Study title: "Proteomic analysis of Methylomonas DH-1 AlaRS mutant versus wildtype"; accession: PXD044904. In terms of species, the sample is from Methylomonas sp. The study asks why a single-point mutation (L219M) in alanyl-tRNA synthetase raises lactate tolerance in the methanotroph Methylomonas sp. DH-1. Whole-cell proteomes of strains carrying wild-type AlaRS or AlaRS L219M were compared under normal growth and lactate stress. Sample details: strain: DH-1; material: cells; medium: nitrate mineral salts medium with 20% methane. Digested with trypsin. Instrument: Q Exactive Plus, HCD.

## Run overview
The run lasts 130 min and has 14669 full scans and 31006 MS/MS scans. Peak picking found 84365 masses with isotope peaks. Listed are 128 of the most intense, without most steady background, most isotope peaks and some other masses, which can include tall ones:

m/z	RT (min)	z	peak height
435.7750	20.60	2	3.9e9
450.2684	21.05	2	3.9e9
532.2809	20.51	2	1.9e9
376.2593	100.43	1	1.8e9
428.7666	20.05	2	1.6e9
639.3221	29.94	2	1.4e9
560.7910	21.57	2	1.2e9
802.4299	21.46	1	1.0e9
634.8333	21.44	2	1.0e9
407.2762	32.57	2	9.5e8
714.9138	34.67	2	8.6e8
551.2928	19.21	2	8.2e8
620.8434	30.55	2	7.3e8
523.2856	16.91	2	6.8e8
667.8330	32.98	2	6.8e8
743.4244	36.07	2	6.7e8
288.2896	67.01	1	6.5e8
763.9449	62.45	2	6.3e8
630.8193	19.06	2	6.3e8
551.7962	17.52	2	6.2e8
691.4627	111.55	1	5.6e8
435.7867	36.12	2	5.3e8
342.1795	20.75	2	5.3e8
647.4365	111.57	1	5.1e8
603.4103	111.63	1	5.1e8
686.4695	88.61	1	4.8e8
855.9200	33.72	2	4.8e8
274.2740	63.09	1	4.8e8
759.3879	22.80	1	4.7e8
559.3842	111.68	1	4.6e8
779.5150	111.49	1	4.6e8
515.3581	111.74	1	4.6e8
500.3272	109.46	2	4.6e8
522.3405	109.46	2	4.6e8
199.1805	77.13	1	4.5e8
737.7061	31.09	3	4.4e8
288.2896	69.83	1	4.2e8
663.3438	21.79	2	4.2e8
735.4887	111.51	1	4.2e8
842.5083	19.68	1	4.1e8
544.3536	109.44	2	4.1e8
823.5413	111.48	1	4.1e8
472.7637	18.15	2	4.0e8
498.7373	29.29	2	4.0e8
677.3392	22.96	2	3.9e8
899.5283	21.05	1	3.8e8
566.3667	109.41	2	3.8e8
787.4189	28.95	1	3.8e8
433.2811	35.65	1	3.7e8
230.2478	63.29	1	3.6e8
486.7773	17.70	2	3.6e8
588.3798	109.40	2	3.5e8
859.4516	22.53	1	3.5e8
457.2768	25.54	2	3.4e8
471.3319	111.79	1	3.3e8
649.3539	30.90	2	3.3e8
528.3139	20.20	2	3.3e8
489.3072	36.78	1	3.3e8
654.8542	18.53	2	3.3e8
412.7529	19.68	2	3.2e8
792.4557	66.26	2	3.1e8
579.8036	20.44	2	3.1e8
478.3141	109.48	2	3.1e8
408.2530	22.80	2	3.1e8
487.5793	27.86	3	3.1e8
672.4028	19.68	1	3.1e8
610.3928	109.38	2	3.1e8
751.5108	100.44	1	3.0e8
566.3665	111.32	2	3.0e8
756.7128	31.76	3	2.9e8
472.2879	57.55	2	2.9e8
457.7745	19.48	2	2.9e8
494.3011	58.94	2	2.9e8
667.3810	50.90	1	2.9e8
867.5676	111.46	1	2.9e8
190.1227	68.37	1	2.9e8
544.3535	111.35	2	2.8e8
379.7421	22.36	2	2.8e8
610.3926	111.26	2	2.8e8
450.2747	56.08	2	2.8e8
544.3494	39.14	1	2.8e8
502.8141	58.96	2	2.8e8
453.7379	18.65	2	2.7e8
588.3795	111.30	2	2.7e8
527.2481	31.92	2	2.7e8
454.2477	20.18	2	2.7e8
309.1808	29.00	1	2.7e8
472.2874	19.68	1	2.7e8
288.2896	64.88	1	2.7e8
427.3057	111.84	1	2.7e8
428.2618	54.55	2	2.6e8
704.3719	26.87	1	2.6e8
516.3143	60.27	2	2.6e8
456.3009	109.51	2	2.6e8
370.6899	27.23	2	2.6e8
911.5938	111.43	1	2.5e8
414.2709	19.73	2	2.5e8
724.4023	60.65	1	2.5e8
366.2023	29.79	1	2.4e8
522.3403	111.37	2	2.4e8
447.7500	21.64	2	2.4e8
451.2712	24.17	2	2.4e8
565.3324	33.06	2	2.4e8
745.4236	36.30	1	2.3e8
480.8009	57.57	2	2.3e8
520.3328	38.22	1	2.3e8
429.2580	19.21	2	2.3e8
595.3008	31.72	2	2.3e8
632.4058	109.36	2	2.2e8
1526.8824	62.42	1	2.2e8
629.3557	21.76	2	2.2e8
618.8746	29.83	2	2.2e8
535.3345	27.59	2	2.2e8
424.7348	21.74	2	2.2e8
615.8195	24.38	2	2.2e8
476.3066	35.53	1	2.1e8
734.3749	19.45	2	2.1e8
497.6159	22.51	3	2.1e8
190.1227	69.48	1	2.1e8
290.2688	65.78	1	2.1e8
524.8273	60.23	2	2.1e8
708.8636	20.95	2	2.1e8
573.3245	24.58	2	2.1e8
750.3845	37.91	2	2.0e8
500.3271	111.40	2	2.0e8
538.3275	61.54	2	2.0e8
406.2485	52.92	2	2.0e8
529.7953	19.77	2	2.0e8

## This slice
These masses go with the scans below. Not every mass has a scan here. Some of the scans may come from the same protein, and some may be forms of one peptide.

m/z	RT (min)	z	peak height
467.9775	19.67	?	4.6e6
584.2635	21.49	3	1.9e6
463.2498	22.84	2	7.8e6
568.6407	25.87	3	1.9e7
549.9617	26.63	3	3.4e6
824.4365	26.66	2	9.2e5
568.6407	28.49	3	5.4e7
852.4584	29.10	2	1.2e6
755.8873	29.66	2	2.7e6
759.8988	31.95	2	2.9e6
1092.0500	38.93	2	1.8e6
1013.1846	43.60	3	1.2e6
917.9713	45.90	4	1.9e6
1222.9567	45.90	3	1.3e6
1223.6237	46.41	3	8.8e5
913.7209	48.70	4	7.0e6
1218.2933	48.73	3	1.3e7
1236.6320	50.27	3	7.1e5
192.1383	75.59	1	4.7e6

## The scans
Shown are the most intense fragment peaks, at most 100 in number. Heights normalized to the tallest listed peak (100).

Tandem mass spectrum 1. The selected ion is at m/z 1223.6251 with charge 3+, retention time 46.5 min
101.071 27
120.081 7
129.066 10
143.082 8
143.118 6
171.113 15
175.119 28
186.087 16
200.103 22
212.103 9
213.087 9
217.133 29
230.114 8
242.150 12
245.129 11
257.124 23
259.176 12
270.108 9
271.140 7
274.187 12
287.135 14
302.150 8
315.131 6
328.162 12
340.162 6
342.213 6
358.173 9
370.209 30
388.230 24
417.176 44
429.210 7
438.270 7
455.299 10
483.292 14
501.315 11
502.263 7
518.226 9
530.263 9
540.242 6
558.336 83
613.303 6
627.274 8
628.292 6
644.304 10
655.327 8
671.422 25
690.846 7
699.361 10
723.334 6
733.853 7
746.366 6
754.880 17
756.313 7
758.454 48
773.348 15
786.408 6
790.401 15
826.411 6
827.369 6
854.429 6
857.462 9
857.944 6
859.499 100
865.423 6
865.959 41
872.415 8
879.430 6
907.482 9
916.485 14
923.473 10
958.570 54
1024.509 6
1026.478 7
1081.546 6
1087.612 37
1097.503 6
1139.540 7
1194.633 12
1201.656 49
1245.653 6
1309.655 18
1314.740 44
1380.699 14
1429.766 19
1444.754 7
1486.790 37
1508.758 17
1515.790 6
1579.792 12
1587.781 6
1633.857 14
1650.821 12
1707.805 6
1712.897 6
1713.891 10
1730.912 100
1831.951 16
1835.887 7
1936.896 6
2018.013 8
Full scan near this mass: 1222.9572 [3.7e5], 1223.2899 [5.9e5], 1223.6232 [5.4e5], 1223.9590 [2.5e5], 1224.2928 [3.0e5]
Peptide call: LGAQIM[+15.9949]GVHTGLDAQAAGQTPFGDLNEVTSLGLNVR isolated at M+2
Est. probability: 98%
Fragment matches: 1730.912 y16, 859.499 y8, 558.336 y5, 958.570 y9, 1201.656 y11, 758.454 y7, 1314.740 y12, 417.176 internal-PFGD, 865.959 y16^2+, 1087.612 y10, 1486.790 y14, 370.209 b4, 217.133 internal-PF-28, 175.119 y1, 101.071 Imm-Q, 671.422 y6, 388.230 y3, 257.124 internal-GAQ, 200.103 internal-AQ, 1429.766 y13, 1309.655 b13, 754.880 b15^2+, 1508.758 b15, 186.087 internal-GQ, 1831.951 y17, 790.401 b16^2+, 171.113 b2, 1380.699 b14, 916.485 y17^2+, 1633.857 y15, 287.135 internal-GQT, 483.292 b5, 1194.633 b12, 274.187 y2, 328.162 internal-QAAG, 1650.821 b17, 242.150 b3, 1579.792 b16, 501.315 y4, 245.129 internal-PF, 1713.891 y16-17, 644.304 internal-PFGDLN, 455.299 a5, 923.473 b9, 129.066 internal-GA, 530.263 internal-PFGDL, 907.482 y17-18^2+, 212.103 internal-QT-18, 358.173 internal-AGQT, 302.150 internal-PFG, 230.114 internal-QT, 143.082 internal-AA, 655.327 b13^2+, 120.081 Imm-F, 690.846 b14^2+, 1444.754 b15-64, 271.140 internal-AQA, 613.303 b6-17, 342.213 a4, 746.366 b15-17^2+, 854.429 b18^2+, 1712.897 y16-18, 143.118 a2, 1515.790 b16-64, 1081.546 b11, 1245.653 b13-64, 315.131 internal-DAQ

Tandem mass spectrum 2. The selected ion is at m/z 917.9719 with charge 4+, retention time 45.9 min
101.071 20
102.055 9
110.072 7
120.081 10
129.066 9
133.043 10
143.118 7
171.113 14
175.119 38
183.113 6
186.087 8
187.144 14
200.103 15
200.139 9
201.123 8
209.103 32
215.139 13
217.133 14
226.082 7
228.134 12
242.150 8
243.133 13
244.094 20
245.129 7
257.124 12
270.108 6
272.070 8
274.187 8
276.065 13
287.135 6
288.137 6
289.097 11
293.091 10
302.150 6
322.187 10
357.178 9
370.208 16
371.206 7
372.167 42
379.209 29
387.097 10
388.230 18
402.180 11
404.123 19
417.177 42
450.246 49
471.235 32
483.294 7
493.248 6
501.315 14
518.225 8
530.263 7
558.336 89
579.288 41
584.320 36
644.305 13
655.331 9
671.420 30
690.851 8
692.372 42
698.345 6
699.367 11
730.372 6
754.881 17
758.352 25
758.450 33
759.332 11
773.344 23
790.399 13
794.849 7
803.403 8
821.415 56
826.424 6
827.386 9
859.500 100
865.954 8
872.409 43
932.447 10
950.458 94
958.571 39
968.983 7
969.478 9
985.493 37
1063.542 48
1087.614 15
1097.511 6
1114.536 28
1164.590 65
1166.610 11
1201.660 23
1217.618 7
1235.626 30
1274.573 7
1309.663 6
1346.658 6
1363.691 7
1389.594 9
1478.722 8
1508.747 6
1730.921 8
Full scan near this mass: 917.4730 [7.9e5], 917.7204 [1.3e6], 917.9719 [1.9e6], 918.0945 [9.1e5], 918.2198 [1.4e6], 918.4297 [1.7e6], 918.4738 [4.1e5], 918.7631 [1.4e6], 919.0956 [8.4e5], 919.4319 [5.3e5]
Peptide call: LGAQIM[+15.9949]GVHTGLDAQAAGQTPFGDLNEVTSLGLNVR isolated at M+2
Est. probability: 95%
Not ruled out: LGAQIMGVH[+15.9949]TGLDAQAAGQTPFGDLNEVTSLGLNVR isolated at M+2 5%
Same sequence; the site is what is uncertain.
Fragment matches under the best match: 859.500 y8, 558.336 y5, 1063.542 b11-18, 417.177 internal-PFGD, 958.571 y9, 175.119 y1, 758.450 y7, 671.420 y6, 1201.660 y11, 101.071 Imm-Q, 388.230 y3, 754.881 b15^2+, 370.208 b4, 200.103 internal-AAG, 1087.614 y10, 501.315 y4, 171.113 b2, 644.305 internal-PFGDLN, 790.399 b16^2+, 257.124 internal-GAQ, 120.081 Imm-F, 357.178 internal-LNE, 102.055 Imm-E, 969.478 b20^2+ isotope, 655.331 b13^2+, 865.954 y16^2+, 274.187 y2, 242.150 b3, 690.851 b14^2+, 1730.921 y16, 110.072 Imm-H, 530.263 internal-PFGDL, 371.206 y3-17, 968.983 b20^2+, 143.118 a2, 483.294 b5, 287.135 internal-GQT, 1508.747 b15, 1309.663 b13, 302.150 internal-PFG

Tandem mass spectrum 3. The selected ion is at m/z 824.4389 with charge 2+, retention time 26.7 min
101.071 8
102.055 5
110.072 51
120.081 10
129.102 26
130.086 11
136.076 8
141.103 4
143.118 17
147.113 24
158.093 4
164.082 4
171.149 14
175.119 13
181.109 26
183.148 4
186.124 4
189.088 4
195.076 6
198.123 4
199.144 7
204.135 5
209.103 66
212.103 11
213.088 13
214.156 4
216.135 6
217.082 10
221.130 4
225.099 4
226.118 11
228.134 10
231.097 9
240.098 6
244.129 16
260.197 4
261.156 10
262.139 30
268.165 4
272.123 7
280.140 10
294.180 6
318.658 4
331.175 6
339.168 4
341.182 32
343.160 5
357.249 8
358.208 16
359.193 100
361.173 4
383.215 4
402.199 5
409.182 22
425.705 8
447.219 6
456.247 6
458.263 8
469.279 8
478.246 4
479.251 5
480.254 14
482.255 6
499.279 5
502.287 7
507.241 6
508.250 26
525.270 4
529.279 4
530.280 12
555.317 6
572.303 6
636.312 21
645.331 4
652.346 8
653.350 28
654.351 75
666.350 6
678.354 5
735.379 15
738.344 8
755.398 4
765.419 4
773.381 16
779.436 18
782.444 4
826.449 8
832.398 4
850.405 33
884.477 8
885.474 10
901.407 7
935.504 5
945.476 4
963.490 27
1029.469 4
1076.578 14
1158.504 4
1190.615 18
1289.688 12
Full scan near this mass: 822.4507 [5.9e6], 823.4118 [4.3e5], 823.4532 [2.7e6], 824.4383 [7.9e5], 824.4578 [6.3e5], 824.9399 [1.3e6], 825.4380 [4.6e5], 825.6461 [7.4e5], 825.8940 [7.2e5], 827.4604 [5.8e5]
Peptide call: HAAEVQVDLINVPN[+0.9840]K
Est. probability: 95%
Fragment matches: 359.193 y3, 209.103 b2, 110.072 Imm-H, 850.405 b8, 341.182 y3-18, 262.139 y2, 963.490 b9, 181.109 a2, 508.250 b5, 129.102 y1-18, 147.113 y1, 409.182 b4, 636.312 b6, 1190.615 b11, 244.129 y2-18, 735.379 b7, 1076.578 b10, 480.254 a5, 213.088 internal-PN[+0.9840], 1289.688 b12, 530.280 b10-17^2+, 130.086 y1-17, 280.140 b3, 228.134 internal-VQ, 101.071 Imm-Q, 458.263 y4, 425.705 b8^2+, 272.123 internal-AAE, 572.303 y5, 456.247 internal-EVQV, 343.160 internal-QVD, 102.055 Imm-E, 832.398 b8-18, 945.476 b9-18

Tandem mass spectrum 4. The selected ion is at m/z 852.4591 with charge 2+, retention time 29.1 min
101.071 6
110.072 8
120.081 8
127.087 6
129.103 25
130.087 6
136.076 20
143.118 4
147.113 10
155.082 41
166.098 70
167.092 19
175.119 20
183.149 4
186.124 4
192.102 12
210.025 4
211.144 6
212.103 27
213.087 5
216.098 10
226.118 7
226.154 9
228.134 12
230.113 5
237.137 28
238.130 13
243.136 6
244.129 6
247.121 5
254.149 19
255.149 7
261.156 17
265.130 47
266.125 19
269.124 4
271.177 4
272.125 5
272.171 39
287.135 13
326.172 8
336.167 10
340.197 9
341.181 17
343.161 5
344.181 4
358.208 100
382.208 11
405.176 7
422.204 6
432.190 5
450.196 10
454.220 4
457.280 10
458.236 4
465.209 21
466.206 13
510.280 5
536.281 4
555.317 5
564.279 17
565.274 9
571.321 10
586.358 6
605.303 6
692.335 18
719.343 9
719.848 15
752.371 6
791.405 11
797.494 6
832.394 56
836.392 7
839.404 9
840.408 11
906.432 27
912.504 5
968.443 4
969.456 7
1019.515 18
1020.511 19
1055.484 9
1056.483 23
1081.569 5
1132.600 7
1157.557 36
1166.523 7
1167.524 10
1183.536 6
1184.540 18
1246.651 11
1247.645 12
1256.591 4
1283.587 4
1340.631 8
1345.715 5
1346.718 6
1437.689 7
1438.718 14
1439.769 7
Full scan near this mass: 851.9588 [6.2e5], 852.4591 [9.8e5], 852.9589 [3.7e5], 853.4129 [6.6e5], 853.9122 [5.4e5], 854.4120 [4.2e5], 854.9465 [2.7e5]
Peptide call: [+57.0215]-HAAEVQVDLINVPNK
Est. probability: 45%
Not ruled out: H[+57.0215]AAEVQVDLINVPNK 25%; other 30%
Same sequence; the site is what is uncertain.
Fragment matches under the best match: 358.208 y3, 129.103 y1-18, 266.125 b2, 167.092 a1, 1020.511 b9, 261.156 y2, 341.181 y3-17, 466.206 b4, 238.130 a2, 1247.645 b11, 457.280 y4, 147.113 y1, 571.321 y5, 340.197 y3-18, 565.274 b5, 110.072 Imm-H, 101.071 Imm-Q, 244.129 y2-17, 1346.718 b12, 797.494 y7, 130.087 y1-17, 272.125 internal-AAE, 343.161 internal-QVD, 912.504 y8, 454.220 b8^2+

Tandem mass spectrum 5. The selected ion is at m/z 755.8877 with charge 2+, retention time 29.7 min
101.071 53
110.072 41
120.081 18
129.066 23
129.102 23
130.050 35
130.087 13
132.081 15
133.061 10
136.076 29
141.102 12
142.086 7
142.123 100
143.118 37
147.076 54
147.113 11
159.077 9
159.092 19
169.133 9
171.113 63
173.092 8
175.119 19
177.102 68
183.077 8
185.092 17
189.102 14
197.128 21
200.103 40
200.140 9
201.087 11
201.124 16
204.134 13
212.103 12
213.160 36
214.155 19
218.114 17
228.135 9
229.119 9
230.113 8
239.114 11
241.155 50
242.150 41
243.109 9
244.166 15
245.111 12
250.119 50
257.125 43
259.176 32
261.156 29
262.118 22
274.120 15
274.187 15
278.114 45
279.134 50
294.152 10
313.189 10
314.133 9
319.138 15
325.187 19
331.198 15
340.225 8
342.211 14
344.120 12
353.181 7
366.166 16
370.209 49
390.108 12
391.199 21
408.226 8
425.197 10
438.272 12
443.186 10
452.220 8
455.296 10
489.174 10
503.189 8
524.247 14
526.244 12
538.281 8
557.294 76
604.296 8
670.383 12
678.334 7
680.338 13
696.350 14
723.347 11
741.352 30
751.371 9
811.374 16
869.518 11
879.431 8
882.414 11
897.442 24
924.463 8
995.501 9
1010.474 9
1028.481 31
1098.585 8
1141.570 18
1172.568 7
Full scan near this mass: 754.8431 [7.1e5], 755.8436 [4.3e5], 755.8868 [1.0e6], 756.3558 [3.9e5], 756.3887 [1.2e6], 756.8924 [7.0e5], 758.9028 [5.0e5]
Peptide call: LGAQIMGVHTGLDAQ
Est. probability: 99%
Fragment matches: 171.113 b2, 147.076 y1, 101.071 Imm-Q, 370.209 b4, 257.125 internal-GAQ, 242.150 b3, 110.072 Imm-H, 200.103 y2-18, 143.118 a2, 130.050 y1-17, 1028.481 y10, 741.352 y7, 897.442 y9, 129.066 y1-18, 214.155 a3, 1141.570 y11, 218.114 y2, 342.211 a4, 723.347 y7-18, 201.087 y2-17, 313.189 internal-AQI, 425.197 internal-MGVH, 1010.474 y10-18, 604.296 y6, 879.431 y9-18, 353.181 b4-17

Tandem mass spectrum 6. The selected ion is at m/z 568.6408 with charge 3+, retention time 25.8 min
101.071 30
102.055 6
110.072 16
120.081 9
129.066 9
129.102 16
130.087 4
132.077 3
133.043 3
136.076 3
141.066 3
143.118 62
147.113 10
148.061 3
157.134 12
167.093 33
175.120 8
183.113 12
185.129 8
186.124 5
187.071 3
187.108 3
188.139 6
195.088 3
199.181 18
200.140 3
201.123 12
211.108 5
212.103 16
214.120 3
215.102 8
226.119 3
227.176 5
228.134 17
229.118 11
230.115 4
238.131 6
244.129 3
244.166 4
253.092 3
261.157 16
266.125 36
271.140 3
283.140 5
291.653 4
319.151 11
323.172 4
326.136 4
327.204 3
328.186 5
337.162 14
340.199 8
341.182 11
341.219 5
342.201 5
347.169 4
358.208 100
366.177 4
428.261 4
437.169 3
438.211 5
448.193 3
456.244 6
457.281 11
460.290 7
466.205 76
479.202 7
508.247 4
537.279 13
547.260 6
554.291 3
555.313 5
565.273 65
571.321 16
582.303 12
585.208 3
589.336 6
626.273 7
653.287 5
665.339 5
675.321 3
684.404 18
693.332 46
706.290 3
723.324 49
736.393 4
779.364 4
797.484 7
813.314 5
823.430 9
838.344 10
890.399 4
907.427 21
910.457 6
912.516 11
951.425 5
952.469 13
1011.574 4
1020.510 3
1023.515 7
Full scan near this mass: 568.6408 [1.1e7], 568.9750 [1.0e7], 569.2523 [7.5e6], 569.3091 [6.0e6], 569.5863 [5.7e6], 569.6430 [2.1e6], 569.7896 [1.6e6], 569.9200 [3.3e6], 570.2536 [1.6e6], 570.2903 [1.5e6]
Peptide call: [+57.0215]-HAAEVQVDLINVPNK
Est. probability: 80%
Not ruled out: H[+57.0215]AAEVQVDLINVPNK 10%
Same sequence; the site is what is uncertain.
Fragment matches under the best match: 358.208 y3, 466.205 b4, 565.273 b5, 693.332 b6, 266.125 b2, 167.093 a1, 101.071 Imm-Q, 907.427 b8, 199.181 internal-LI-28, 684.404 y6, 228.134 internal-VQ, 129.102 y1-18, 212.103 internal-PN, 110.072 Imm-H, 571.321 y5, 261.157 y2, 337.162 b3, 537.279 a5, 201.123 internal-EV-28, 457.281 y4, 912.516 y8, 341.182 y3-17, 319.151 b3-18, 229.118 internal-EV, 147.113 y1, 215.102 internal-VD, 340.199 y3-18, 797.484 y7, 456.244 internal-EVQV, 547.260 b5-18, 238.131 a2, 102.055 Imm-E, 211.108 internal-EV-18, 438.211 a4, 665.339 b12-17^2+, 328.186 internal-VDL, 186.124 internal-NV-28, 283.140 b5^2+, 342.201 internal-DLI, 227.176 internal-LI, 341.219 internal-LIN, 130.087 y1-17, 347.169 b6^2+, 890.399 b8-17, 195.088 b1, 244.129 y2-17, 200.140 internal-VQ-28, 554.291 y5-17, 448.193 b4-18, 327.204 internal-VQV, 1020.510 b9, 675.321 b6-18, 187.108 internal-VD-28, 214.120 internal-NV

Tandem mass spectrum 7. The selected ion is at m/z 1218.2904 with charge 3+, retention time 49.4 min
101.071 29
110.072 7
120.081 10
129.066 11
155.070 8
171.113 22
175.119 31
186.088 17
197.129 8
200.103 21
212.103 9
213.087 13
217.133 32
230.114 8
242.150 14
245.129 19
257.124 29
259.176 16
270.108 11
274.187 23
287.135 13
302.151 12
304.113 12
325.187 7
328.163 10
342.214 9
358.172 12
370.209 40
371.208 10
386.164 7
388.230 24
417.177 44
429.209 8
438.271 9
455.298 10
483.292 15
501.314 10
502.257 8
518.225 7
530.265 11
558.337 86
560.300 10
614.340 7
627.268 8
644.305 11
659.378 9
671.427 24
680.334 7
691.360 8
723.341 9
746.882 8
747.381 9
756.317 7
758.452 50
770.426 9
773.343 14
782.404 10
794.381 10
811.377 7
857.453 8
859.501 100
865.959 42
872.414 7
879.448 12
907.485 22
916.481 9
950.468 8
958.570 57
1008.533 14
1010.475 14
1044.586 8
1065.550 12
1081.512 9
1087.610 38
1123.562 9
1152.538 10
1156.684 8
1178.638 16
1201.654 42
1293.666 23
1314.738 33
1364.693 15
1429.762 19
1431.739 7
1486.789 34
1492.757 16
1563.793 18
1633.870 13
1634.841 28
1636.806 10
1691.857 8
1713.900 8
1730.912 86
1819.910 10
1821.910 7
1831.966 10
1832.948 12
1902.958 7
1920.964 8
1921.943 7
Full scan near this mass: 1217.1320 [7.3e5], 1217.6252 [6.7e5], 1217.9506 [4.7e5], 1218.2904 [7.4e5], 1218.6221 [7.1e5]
Peptide call: LGAQIMGVHTGLDAQAAGQTPFGDLNEVTSLGLNVR isolated at M+2
Est. probability: 99%
Fragment matches: 859.501 y8, 558.337 y5, 1730.912 y16, 958.570 y9, 758.452 y7, 417.177 internal-PFGD, 1201.654 y11, 865.959 y16^2+, 370.209 b4, 1087.610 y10, 1486.789 y14, 1314.738 y12, 217.133 internal-PF-28, 175.119 y1, 101.071 Imm-Q, 257.124 internal-GAQ, 1634.841 b17, 388.230 y3, 671.427 y6, 1293.666 b13, 274.187 y2, 907.485 b9, 171.113 b2, 200.103 internal-AQ, 245.129 internal-PF, 1429.762 y13, 1563.793 b16, 186.088 internal-GQ, 1178.638 b12, 1492.757 b15, 483.292 b5, 1364.693 b14, 242.150 b3, 1008.533 b10, 1633.870 y15, 287.135 internal-GQT, 358.172 internal-AGQT, 1065.550 b11, 302.151 internal-PFG, 644.305 internal-PFGDLN, 129.066 internal-GA, 530.265 internal-PFGDL, 328.163 internal-QAAG, 1819.910 b19, 371.208 y3-17, 455.298 a5, 120.081 Imm-F, 782.404 b16^2+, 501.314 y4, 1831.966 y17, 747.381 b15^2+ isotope, 916.481 y17^2+, 770.426 b8, 342.214 a4, 212.103 internal-QT-18, 746.882 b15^2+, 1920.964 b20, 1691.857 b18, 857.453 y16-17^2+, 1713.900 y16-17, 230.114 internal-QT, 1902.958 b20-18, 110.072 Imm-H, 386.164 internal-DAQA, 614.340 b6

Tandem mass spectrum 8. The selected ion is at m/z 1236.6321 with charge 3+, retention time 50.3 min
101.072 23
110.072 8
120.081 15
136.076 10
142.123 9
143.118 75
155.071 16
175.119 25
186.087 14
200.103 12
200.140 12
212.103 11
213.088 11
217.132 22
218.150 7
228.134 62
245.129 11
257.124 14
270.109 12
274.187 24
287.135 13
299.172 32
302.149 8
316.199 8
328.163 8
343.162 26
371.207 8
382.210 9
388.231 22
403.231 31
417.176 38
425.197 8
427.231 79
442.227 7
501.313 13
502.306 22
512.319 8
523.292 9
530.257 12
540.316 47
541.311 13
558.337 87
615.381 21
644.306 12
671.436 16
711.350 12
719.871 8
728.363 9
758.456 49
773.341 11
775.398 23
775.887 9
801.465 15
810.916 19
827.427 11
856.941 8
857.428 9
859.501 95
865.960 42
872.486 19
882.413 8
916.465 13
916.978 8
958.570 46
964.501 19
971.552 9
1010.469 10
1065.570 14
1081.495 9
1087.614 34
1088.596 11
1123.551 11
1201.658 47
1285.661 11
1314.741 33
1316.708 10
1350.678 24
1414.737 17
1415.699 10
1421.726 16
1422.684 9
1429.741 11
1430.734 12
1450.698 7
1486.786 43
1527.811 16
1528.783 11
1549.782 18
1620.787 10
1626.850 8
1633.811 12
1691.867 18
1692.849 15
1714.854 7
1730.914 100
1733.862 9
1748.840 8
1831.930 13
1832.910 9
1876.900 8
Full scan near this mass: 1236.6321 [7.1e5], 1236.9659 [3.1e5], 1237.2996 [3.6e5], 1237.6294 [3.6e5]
Peptide call: [+57.0215]-LGAQIMGVHTGLDAQAAGQTPFGDLNEVTSLGLNVR
Est. probability: 65%
Not ruled out: other 35%
Fragment matches: 1730.914 y16, 859.501 y8, 558.337 y5, 427.231 b4, 143.118 a1, 228.134 b2, 758.456 y7, 540.316 b5, 1201.658 y11, 958.570 y9, 1486.786 y14, 865.960 y16^2+, 417.176 internal-PFGD, 1087.614 y10, 1314.741 y12, 299.172 b3, 343.162 internal-DLN, 175.119 y1, 274.187 y2, 1350.678 b13, 775.398 b15^2+, 101.072 Imm-Q, 217.132 internal-PF-28, 388.231 y3, 810.916 b16^2+, 964.501 b9, 1549.782 b15, 1691.867 b17, 1421.726 b14, 120.081 Imm-F, 257.124 internal-GAQ, 186.087 internal-GQ, 541.311 y5-17, 287.135 internal-GQT, 501.313 y4, 200.140 a2, 644.306 internal-PFGDLN, 200.103 internal-AQ, 245.129 internal-PF, 523.292 b5-17, 110.072 Imm-H, 328.163 internal-QAAG, 302.149 internal-PFG, 512.319 a5, 371.207 y3-17, 425.197 internal-MGVH

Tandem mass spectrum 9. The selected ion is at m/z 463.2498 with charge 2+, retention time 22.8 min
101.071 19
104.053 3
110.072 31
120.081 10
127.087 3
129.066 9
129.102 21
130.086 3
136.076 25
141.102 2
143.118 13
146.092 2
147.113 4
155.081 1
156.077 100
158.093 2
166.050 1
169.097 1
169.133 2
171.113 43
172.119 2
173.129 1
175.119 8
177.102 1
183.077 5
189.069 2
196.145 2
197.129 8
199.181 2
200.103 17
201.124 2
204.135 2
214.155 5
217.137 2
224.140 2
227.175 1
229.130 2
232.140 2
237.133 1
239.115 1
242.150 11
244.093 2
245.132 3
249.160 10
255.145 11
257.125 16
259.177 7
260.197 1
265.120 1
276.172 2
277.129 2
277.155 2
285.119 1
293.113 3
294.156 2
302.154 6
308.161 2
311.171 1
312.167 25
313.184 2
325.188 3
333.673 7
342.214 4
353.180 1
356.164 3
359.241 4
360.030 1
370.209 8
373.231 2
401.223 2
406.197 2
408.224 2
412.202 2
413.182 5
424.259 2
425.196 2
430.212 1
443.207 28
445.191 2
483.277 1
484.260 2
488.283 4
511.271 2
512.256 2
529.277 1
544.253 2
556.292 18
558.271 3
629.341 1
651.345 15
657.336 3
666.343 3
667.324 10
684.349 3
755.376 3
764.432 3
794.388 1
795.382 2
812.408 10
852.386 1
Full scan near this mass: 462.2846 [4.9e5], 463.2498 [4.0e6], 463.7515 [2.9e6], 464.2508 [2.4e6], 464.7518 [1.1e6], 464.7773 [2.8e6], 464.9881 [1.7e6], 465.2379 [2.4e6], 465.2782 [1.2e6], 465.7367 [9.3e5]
Compared with scan 5, this peptide measures about 585.28 Da lighter. Shared peaks include scan 5's b2, b3 and b4. Shifted by that mass: scan 5's y7 to 156.077 (y1 here), y9 to 312.167 (y3 here), y10 to 443.207 (y4 here), y11 to 556.292 (y5 here).
Peptide call: LGAQIMGVH
Est. probability: 99%
Fragment matches: 156.077 y1, 171.113 b2, 110.072 Imm-H, 443.207 y4, 312.167 y3, 101.071 Imm-Q, 556.292 y5, 200.103 internal-AQ, 257.125 internal-GAQ, 143.118 a2, 242.150 b3, 255.145 y2, 667.324 y6-17, 812.408 y8, 129.066 internal-GA, 370.209 b4, 302.154 internal-IMG, 214.155 a3, 342.214 a4, 245.132 internal-IM, 104.053 Imm-M, 684.349 y6, 425.196 y4-18, 217.137 internal-IM-28, 172.119 b2 isotope, 224.140 b3-18, 795.382 y8-17, 313.184 internal-AQI, 189.069 internal-MG, 294.156 y3-18, 401.223 internal-IMGV, 353.180 b4-17, 237.133 y2-18, 430.212 internal-QIMG

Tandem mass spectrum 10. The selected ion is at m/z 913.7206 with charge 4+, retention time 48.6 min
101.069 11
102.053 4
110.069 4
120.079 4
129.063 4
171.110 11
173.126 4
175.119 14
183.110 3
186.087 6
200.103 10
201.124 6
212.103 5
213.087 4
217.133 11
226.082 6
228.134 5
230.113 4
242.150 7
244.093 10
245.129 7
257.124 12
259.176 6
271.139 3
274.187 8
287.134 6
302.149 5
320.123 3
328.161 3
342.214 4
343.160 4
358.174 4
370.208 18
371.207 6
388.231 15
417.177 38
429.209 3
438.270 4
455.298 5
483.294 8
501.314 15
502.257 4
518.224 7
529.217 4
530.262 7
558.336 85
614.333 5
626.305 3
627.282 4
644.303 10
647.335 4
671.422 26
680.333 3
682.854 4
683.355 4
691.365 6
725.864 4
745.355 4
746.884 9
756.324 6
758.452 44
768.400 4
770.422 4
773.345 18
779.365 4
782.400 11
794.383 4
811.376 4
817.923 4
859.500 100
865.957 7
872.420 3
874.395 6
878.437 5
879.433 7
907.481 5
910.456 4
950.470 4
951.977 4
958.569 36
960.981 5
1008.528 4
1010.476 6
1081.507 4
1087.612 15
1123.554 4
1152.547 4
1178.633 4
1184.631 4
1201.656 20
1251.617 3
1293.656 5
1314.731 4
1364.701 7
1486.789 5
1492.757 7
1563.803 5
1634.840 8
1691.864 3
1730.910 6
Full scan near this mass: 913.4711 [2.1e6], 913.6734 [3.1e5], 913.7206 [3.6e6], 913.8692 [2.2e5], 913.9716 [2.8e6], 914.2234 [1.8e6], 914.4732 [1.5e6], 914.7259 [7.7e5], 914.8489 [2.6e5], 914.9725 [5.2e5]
Peptide call: LGAQIMGVHTGLDAQAAGQTPFGDLNEVTSLGLNVR isolated at M+1
Est. probability: 99%
Fragment matches: 859.500 y8, 558.336 y5, 758.452 y7, 417.177 internal-PFGD, 958.569 y9, 671.422 y6, 1201.656 y11, 370.208 b4, 388.231 y3, 1087.612 y10, 501.314 y4, 175.119 y1, 257.124 internal-GAQ, 782.400 b16^2+, 171.110 b2, 217.133 internal-PF-28, 244.093 internal-NE, 644.303 internal-PFGDLN, 200.103 internal-AQ, 746.884 b15^2+, 483.294 b5, 274.187 y2, 1634.840 b17, 242.150 b3, 245.129 internal-PF, 1364.701 b14, 530.262 internal-PFGDL, 865.957 y16^2+, 1492.757 b15, 1730.910 y16, 371.207 y3-17, 201.124 internal-VT, 226.082 internal-NE-18, 287.134 internal-GQT, 186.087 internal-GQ, 455.298 a5, 960.981 b20^2+, 1293.656 b13, 302.149 internal-PFG, 228.134 internal-LN, 907.481 b9, 1486.789 y14, 1563.803 b16, 614.333 b6, 212.103 internal-QT-18, 647.335 b13^2+, 1178.633 b12, 358.174 internal-AGQT, 817.923 b17^2+, 120.079 Imm-F, 230.113 internal-QT, 343.160 internal-DLN, 910.456 b19^2+, 683.355 b14^2+ isotope, 682.854 b14^2+, 951.977 b20-18^2+, 1184.631 y11-17, 770.422 b8, 1008.528 b10, 342.214 a4, 110.069 Imm-H, 1314.731 y12, 320.123 internal-FGD, 328.161 internal-QAAG, 1691.864 b18, 271.139 internal-AQA

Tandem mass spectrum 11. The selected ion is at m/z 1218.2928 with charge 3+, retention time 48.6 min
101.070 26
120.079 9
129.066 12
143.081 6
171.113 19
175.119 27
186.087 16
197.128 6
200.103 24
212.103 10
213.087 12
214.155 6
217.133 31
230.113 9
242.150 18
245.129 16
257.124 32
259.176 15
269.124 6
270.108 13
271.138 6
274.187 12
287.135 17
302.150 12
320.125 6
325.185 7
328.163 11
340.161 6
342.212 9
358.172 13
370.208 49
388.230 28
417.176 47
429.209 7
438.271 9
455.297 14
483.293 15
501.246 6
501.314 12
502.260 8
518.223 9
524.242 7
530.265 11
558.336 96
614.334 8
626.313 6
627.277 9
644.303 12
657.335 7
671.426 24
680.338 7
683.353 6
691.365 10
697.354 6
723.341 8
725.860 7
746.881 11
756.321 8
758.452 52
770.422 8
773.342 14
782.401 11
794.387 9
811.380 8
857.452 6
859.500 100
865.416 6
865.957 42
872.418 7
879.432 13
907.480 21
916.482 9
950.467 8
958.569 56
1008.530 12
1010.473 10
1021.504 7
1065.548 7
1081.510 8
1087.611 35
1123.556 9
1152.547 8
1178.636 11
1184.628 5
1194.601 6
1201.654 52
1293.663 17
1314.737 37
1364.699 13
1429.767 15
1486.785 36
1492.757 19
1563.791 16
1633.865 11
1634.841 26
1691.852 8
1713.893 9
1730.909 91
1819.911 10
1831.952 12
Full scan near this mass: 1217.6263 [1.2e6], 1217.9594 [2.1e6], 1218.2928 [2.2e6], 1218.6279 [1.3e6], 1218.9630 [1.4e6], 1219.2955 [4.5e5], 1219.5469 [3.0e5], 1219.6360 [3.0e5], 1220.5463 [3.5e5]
Peptide call: LGAQIMGVHTGLDAQAAGQTPFGDLNEVTSLGLNVR isolated at M+2
Est. probability: 99%
Fragment matches: 859.500 y8, 558.336 y5, 1730.909 y16, 958.569 y9, 758.452 y7, 1201.654 y11, 370.208 b4, 417.176 internal-PFGD, 865.957 y16^2+, 1314.737 y12, 1486.785 y14, 1087.611 y10, 257.124 internal-GAQ, 217.133 internal-PF-28, 388.230 y3, 175.119 y1, 101.070 Imm-Q, 1634.841 b17, 671.426 y6, 200.103 internal-AQ, 907.480 b9, 171.113 b2, 1492.757 b15, 242.150 b3, 287.135 internal-GQT, 1293.663 b13, 186.087 internal-GQ, 1563.791 b16, 245.129 internal-PF, 483.293 b5, 1429.767 y13, 455.297 a5, 358.172 internal-AGQT, 1364.699 b14, 501.314 y4, 302.150 internal-PFG, 129.066 internal-GA, 1831.952 y17, 644.303 internal-PFGDLN, 1008.530 b10, 274.187 y2, 1178.636 b12, 530.265 internal-PFGDL, 746.881 b15^2+, 782.401 b16^2+, 1633.865 y15, 328.163 internal-QAAG, 212.103 internal-QT-18, 1819.911 b19, 916.482 y17^2+, 342.212 a4, 1713.893 y16-17, 230.113 internal-QT, 120.079 Imm-F, 1691.852 b18, 614.334 b6, 770.422 b8, 1065.548 b11, 857.452 y16-17^2+, 271.138 internal-AQA, 214.155 a3, 320.125 internal-FGD, 269.124 internal-GQT-18, 143.081 internal-AA, 1184.628 y11-17

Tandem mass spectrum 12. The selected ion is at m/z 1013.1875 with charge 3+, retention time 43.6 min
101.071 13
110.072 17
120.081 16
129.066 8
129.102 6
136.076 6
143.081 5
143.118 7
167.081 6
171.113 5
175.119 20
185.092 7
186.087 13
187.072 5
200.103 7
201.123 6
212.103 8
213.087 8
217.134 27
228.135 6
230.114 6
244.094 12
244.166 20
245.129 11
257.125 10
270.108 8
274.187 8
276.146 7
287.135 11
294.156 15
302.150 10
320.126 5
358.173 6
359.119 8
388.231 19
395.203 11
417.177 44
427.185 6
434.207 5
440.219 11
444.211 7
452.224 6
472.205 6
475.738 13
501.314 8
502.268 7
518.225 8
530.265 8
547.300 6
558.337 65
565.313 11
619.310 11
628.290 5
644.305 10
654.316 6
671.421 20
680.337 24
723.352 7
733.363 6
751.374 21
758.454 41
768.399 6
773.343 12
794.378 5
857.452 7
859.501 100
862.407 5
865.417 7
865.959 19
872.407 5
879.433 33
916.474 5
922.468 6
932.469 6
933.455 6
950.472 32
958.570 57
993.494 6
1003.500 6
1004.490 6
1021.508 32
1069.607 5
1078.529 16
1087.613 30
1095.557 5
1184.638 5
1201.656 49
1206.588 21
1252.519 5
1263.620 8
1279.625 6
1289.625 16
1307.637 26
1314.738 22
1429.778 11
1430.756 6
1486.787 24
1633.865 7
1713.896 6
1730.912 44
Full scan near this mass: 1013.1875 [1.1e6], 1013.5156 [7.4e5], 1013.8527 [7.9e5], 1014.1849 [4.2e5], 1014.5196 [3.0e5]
Peptide call: GVHTGLDAQAAGQTPFGDLNEVTSLGLNVR
Est. probability: 99%
Fragment matches: 859.501 y8, 558.337 y5, 958.570 y9, 1201.656 y11, 417.177 internal-PFGD, 1730.912 y16, 758.454 y7, 879.433 b9, 1021.508 b11, 950.472 b10, 1087.613 y10, 217.134 internal-PF-28, 1307.637 b14, 1486.787 y14, 680.337 b7, 1314.738 y12, 751.374 b8, 1206.588 b13, 671.421 y6, 175.119 y1, 388.231 y3, 865.959 y16^2+, 110.072 Imm-H, 1078.529 b12, 1289.625 b14-18, 120.081 Imm-F, 294.156 b3, 186.087 internal-GQ, 101.071 Imm-Q, 475.738 b10^2+, 244.094 internal-NE, 440.219 b9^2+, 565.313 b6, 395.203 b4, 245.129 internal-PF, 1429.778 y13, 287.135 internal-GQT, 644.305 internal-PFGDLN, 302.150 internal-PFG, 257.125 internal-AGQ, 530.265 internal-PFGDL, 212.103 internal-QT-18, 274.187 y2, 129.066 internal-AG, 501.314 y4, 1633.865 y15, 444.211 internal-NEVT, 200.103 internal-AQ, 857.452 y16-17^2+, 143.118 internal-GL-28, 276.146 b3-18, 129.102 a2, 472.205 internal-DLNE, 358.173 internal-AGQT, 733.363 b8-18, 1004.490 b11-17, 228.135 internal-LN, 654.316 b14^2+, 230.114 internal-QT, 547.300 b6-18, 1713.896 y16-17, 452.224 b5, 201.123 internal-VT, 1003.500 b11-18, 1184.638 y11-17, 171.113 internal-GL, 916.474 y17^2+, 143.081 internal-AA, 187.072 internal-DA, 862.407 b18^2+, 320.126 internal-FGD, 1069.607 y10-18

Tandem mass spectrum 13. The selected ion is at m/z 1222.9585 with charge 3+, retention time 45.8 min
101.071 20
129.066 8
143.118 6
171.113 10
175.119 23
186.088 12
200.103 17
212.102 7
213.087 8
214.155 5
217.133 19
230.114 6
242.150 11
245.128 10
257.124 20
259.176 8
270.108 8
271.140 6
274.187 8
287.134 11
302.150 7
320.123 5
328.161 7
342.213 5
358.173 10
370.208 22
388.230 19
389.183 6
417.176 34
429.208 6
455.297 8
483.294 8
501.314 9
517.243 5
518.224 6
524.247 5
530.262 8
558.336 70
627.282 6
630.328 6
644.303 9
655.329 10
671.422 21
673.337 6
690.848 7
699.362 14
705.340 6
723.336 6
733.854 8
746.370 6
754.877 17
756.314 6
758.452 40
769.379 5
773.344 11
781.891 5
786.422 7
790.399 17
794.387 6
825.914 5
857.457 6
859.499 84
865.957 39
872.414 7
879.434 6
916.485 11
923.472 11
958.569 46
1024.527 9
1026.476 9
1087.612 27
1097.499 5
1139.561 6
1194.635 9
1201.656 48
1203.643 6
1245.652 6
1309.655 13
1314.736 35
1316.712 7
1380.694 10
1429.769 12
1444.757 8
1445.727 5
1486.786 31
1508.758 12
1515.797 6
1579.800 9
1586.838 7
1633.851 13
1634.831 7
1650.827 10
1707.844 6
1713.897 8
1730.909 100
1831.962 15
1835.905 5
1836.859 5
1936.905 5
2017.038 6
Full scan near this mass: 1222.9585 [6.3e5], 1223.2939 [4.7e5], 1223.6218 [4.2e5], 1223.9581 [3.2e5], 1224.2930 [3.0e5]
Against scan 12, this peptide measures about 629.31 Da heavier. The peaks in common include that scan's y11, y12, y13, y14, y15, y16, y16^2+ and y17^2+. Shifted by that mass: that scan's b3 to 923.472 (b9 here), b4 to 1024.527 (b10 here), b6 to 1194.635 (b12 here), b7 to 1309.655 (b13 here), b8 to 1380.694 (b14 here).
Peptide call: LGAQIM[+15.9949]GVHTGLDAQAAGQTPFGDLNEVTSLGLNVR
Est. probability: 99%
Fragment matches: 1730.909 y16, 859.499 y8, 558.336 y5, 1201.656 y11, 958.569 y9, 758.452 y7, 865.957 y16^2+, 1314.736 y12, 417.176 internal-PFGD, 1486.786 y14, 1087.612 y10, 175.119 y1, 370.208 b4, 671.422 y6, 257.124 internal-GAQ, 101.071 Imm-Q, 217.133 internal-PF-28, 388.230 y3, 200.103 internal-AQ, 754.877 b15^2+, 790.399 b16^2+, 1831.962 y17, 1309.655 b13, 1633.851 y15, 1508.758 b15, 1429.769 y13, 186.088 internal-GQ, 916.485 y17^2+, 287.134 internal-GQT, 242.150 b3, 923.472 b9, 1650.827 b17, 655.329 b13^2+, 245.128 internal-PF, 358.173 internal-AGQT, 1380.694 b14, 171.113 b2, 1194.635 b12, 1579.800 b16, 501.314 y4, 1024.527 b10, 644.303 internal-PFGDLN, 483.294 b5, 530.262 internal-PFGDL, 1444.757 b15-64, 455.297 a5, 274.187 y2, 129.066 internal-GA, 212.102 internal-QT-18, 1586.838 b17-64, 302.150 internal-PFG, 690.848 b14^2+, 328.161 internal-QAAG, 786.422 b8, 746.370 b15-17^2+, 230.114 internal-QT, 630.328 b6, 143.118 a2, 1245.652 b13-64, 389.183 internal-QIM[+15.9949], 2017.038 y19, 1515.797 b16-64, 1707.844 b18, 271.140 internal-AQA, 1835.905 b19, 320.123 internal-FGD, 781.891 b16-17^2+, 214.155 a3, 342.213 a4, 825.914 b17^2+

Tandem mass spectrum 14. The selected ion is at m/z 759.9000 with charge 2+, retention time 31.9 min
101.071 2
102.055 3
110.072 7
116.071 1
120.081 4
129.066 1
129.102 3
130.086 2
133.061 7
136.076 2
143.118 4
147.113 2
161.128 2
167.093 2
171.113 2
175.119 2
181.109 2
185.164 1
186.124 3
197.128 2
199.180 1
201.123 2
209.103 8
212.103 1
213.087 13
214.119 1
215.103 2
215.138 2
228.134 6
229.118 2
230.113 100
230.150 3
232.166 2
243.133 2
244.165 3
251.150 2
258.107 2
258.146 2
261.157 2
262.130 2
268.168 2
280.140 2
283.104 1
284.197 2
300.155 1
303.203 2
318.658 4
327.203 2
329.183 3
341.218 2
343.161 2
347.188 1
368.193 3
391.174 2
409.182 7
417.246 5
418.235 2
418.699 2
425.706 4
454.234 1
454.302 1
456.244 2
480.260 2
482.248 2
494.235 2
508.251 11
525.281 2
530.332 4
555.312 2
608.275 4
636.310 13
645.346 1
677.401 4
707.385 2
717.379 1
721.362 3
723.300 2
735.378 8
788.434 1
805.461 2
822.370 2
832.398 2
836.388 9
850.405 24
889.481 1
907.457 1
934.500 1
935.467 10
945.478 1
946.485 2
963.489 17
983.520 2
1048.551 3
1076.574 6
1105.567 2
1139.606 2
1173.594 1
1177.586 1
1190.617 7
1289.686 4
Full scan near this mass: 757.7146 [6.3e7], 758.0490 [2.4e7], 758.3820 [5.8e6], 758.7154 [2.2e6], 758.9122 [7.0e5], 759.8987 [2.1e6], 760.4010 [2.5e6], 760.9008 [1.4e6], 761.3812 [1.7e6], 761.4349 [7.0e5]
Relative to scan 3, the neutral mass is about 129.08 Da lighter. The peaks in common include scan 3's b6, b7, b8, b8^2+, b9, b10, b11 and b12. Shifted by that mass: that scan's y2 to 133.061 (y1 here), y3 to 230.113 (y2 here), y4 to 329.183 (y3 here).
Peptide call: HAAEVQVDLINVPN
Est. probability: 99%
Fragment matches: 230.113 y2, 850.405 b8, 963.489 b9, 213.087 y2-17, 636.310 b6, 508.251 b5, 735.378 b7, 209.103 b2, 409.182 b4, 1190.617 b11, 110.072 Imm-H, 133.061 y1, 1076.574 b10, 228.134 internal-VQ, 425.706 b8^2+, 1289.686 b12, 329.183 y3, 186.124 internal-NV-28, 102.055 Imm-E, 368.193 b7^2+, 215.103 internal-VD, 280.140 b3, 262.130 b3-18, 832.398 b8-18, 343.161 internal-QVD, 480.260 a5, 101.071 Imm-Q, 181.109 a2, 341.218 internal-LIN, 456.244 internal-EVQV, 707.385 a7, 229.118 internal-EV, 482.248 b9^2+, 197.128 internal-VP, 391.174 b4-18, 327.203 internal-VQV, 946.485 b9-18 isotope, 201.123 internal-EV-28, 214.119 internal-NV, 945.478 b9-18, 212.103 y2-18, 300.155 internal-AEV, 645.346 b12^2+, 1173.594 b11-17

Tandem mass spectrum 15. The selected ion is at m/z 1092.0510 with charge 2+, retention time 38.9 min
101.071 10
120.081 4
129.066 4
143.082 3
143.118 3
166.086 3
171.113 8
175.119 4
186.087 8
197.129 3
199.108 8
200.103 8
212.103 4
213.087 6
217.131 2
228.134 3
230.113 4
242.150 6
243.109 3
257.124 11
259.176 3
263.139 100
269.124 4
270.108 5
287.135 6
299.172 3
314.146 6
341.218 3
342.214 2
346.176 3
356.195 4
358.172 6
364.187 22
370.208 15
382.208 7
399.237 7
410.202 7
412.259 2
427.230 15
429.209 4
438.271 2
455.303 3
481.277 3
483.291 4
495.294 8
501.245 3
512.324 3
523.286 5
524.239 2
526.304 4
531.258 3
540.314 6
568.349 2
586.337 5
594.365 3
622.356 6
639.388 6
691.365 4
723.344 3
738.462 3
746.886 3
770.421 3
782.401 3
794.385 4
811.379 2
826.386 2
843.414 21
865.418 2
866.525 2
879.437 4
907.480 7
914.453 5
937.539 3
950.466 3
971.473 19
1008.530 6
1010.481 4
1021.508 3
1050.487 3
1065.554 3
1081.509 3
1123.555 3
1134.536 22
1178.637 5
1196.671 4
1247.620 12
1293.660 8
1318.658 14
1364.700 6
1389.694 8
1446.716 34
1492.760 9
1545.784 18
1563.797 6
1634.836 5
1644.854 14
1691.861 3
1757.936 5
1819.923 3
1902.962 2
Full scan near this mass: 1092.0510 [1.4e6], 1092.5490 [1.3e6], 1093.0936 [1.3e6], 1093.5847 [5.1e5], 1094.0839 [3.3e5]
Relative to scan 5, this peptide measures about 672.33 Da heavier. Recurring here: scan 5's b2, b3 and b4.
Peptide call: LGAQIMGVHTGLDAQAAGQTPF
Est. probability: 98%
Fragment matches: 263.139 y2, 364.187 y3, 971.473 y19^2+, 1545.784 b16-18, 370.208 b4, 257.124 internal-GAQ, 101.071 Imm-Q, 1492.760 b15, 1293.660 b13, 200.103 internal-AQ, 171.113 b2, 199.108 internal-TP, 186.087 internal-GQ, 907.480 b9, 1563.797 b16, 1364.700 b14, 358.172 internal-AGQT, 1008.530 b10, 242.150 b3, 287.135 internal-GQT, 1634.836 b17, 1178.637 b12, 483.291 b5, 129.066 internal-GA, 212.103 internal-QT-18, 269.124 internal-GQT-18, 120.081 Imm-F, 230.113 internal-QT, 1065.554 b11, 746.886 b15^2+, 531.258 y5-18, 782.401 b16^2+, 1819.923 b19, 166.086 y1, 1691.861 b18, 143.082 internal-AA, 143.118 a2, 770.421 b8, 346.176 y3-18, 1902.962 b20-18, 342.214 a4

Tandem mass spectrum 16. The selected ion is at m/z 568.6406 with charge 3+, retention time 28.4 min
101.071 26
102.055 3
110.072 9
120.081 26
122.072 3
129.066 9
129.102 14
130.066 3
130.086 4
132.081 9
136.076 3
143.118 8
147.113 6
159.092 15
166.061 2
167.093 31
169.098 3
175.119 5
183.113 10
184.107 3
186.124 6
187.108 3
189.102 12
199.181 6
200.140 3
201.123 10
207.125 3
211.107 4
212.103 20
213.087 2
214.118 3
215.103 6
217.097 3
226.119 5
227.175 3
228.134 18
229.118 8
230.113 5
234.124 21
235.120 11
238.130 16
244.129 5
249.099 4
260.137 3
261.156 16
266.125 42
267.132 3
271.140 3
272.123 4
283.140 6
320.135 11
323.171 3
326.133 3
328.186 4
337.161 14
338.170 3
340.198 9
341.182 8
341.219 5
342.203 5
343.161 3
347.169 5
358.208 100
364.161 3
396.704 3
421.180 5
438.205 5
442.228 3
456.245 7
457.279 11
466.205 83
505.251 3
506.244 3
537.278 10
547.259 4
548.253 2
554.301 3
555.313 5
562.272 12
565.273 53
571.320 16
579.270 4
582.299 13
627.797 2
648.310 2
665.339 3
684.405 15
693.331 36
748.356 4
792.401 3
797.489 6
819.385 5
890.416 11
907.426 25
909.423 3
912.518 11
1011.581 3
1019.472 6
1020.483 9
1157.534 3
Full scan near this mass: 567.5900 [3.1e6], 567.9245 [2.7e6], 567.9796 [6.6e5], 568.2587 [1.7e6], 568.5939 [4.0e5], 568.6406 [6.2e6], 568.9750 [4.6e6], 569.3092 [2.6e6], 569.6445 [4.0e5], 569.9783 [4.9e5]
Peptide call: [+57.0215]-HAAEVQVDLINVPNK
Est. probability: 60%
Not ruled out: H[+57.0215]AAEVQVDLINVPNK 10%; other 30%
Same sequence; the site is what is uncertain.
Fragment matches under the best match: 358.208 y3, 466.205 b4, 565.273 b5, 266.125 b2, 693.331 b6, 167.093 a1, 101.071 Imm-Q, 907.426 b8, 212.103 internal-PN, 228.134 internal-VQ, 571.320 y5, 261.156 y2, 238.130 a2, 684.405 y6, 129.102 y1-18, 337.161 b3, 457.279 y4, 912.518 y8, 201.123 internal-EV-28, 537.278 a5, 340.198 y3-18, 110.072 Imm-H, 229.118 internal-EV, 341.182 y3-17, 456.245 internal-EVQV, 186.124 internal-NV-28, 215.103 internal-VD, 797.489 y7, 147.113 y1, 283.140 b5^2+, 199.181 internal-LI-28, 347.169 b6^2+, 341.219 internal-LIN, 244.129 y2-17, 342.203 internal-DLI, 211.107 internal-EV-18, 547.259 b5-18, 272.123 internal-AAE, 328.186 internal-VDL, 130.086 y1-17, 200.140 internal-VQ-28, 227.175 internal-LI, 184.107 internal-PN-28, 792.401 b7, 1011.581 y9, 665.339 b12-17^2+, 442.228 internal-VQVD, 214.118 internal-NV, 343.161 internal-QVD, 396.704 b7^2+, 187.108 internal-VD-28, 102.055 Imm-E

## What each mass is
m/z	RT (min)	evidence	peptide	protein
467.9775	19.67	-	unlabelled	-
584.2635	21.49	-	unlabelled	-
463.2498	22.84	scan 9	LGAQIMGVH	3-hexulose-6-phosphate synthase (A0A177MZG5)
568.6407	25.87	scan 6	[+57.0215]-HAAEVQVDLINVPNK (site uncertain)	3-hexulose-6-phosphate synthase (A0A177MZG5)
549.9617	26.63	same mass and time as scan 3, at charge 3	HAAEVQVDLINVPN[+0.9840]K	3-hexulose-6-phosphate synthase (A0A177MZG5)
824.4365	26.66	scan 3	HAAEVQVDLINVPN[+0.9840]K	3-hexulose-6-phosphate synthase (A0A177MZG5)
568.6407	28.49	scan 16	[+57.0215]-HAAEVQVDLINVPNK (uncertain)	3-hexulose-6-phosphate synthase (A0A177MZG5), if the peptide is right
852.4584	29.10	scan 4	[+57.0215]-HAAEVQVDLINVPNK (only a guess)	3-hexulose-6-phosphate synthase (A0A177MZG5), if the peptide is right
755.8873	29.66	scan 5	LGAQIMGVHTGLDAQ	3-hexulose-6-phosphate synthase (A0A177MZG5)
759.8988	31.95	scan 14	HAAEVQVDLINVPN	3-hexulose-6-phosphate synthase (A0A177MZG5)
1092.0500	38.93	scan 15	LGAQIMGVHTGLDAQAAGQTPF	3-hexulose-6-phosphate synthase (A0A177MZG5)
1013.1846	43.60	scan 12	GVHTGLDAQAAGQTPFGDLNEVTSLGLNVR	3-hexulose-6-phosphate synthase (A0A177MZG5)
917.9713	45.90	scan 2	LGAQIM[+15.9949]GVHTGLDAQAAGQTPFGDLNEVTSLGLNVR isolated at M+2 (site uncertain)	3-hexulose-6-phosphate synthase (A0A177MZG5)
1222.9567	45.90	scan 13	LGAQIM[+15.9949]GVHTGLDAQAAGQTPFGDLNEVTSLGLNVR	3-hexulose-6-phosphate synthase (A0A177MZG5)
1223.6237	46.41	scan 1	LGAQIM[+15.9949]GVHTGLDAQAAGQTPFGDLNEVTSLGLNVR isolated at M+2	3-hexulose-6-phosphate synthase (A0A177MZG5)
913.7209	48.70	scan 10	LGAQIMGVHTGLDAQAAGQTPFGDLNEVTSLGLNVR isolated at M+1	3-hexulose-6-phosphate synthase (A0A177MZG5)
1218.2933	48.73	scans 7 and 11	LGAQIMGVHTGLDAQAAGQTPFGDLNEVTSLGLNVR isolated at M+2	3-hexulose-6-phosphate synthase (A0A177MZG5)
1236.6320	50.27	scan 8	[+57.0215]-LGAQIMGVHTGLDAQAAGQTPFGDLNEVTSLGLNVR (uncertain)	3-hexulose-6-phosphate synthase (A0A177MZG5), if the peptide is right
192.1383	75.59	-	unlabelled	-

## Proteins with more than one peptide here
- Scans 1, 2, 3, 5, 6, 7, 9, 10, 11, 12, 13, 14 and 15: 7 peptides of 3-hexulose-6-phosphate synthase (A1356_20700, A0A177MZG5, Methylomonas koyamae). These scans cover residues 105-119 and 129-164 of its 215 residues. Scans 4, 8 and 16 may belong here too.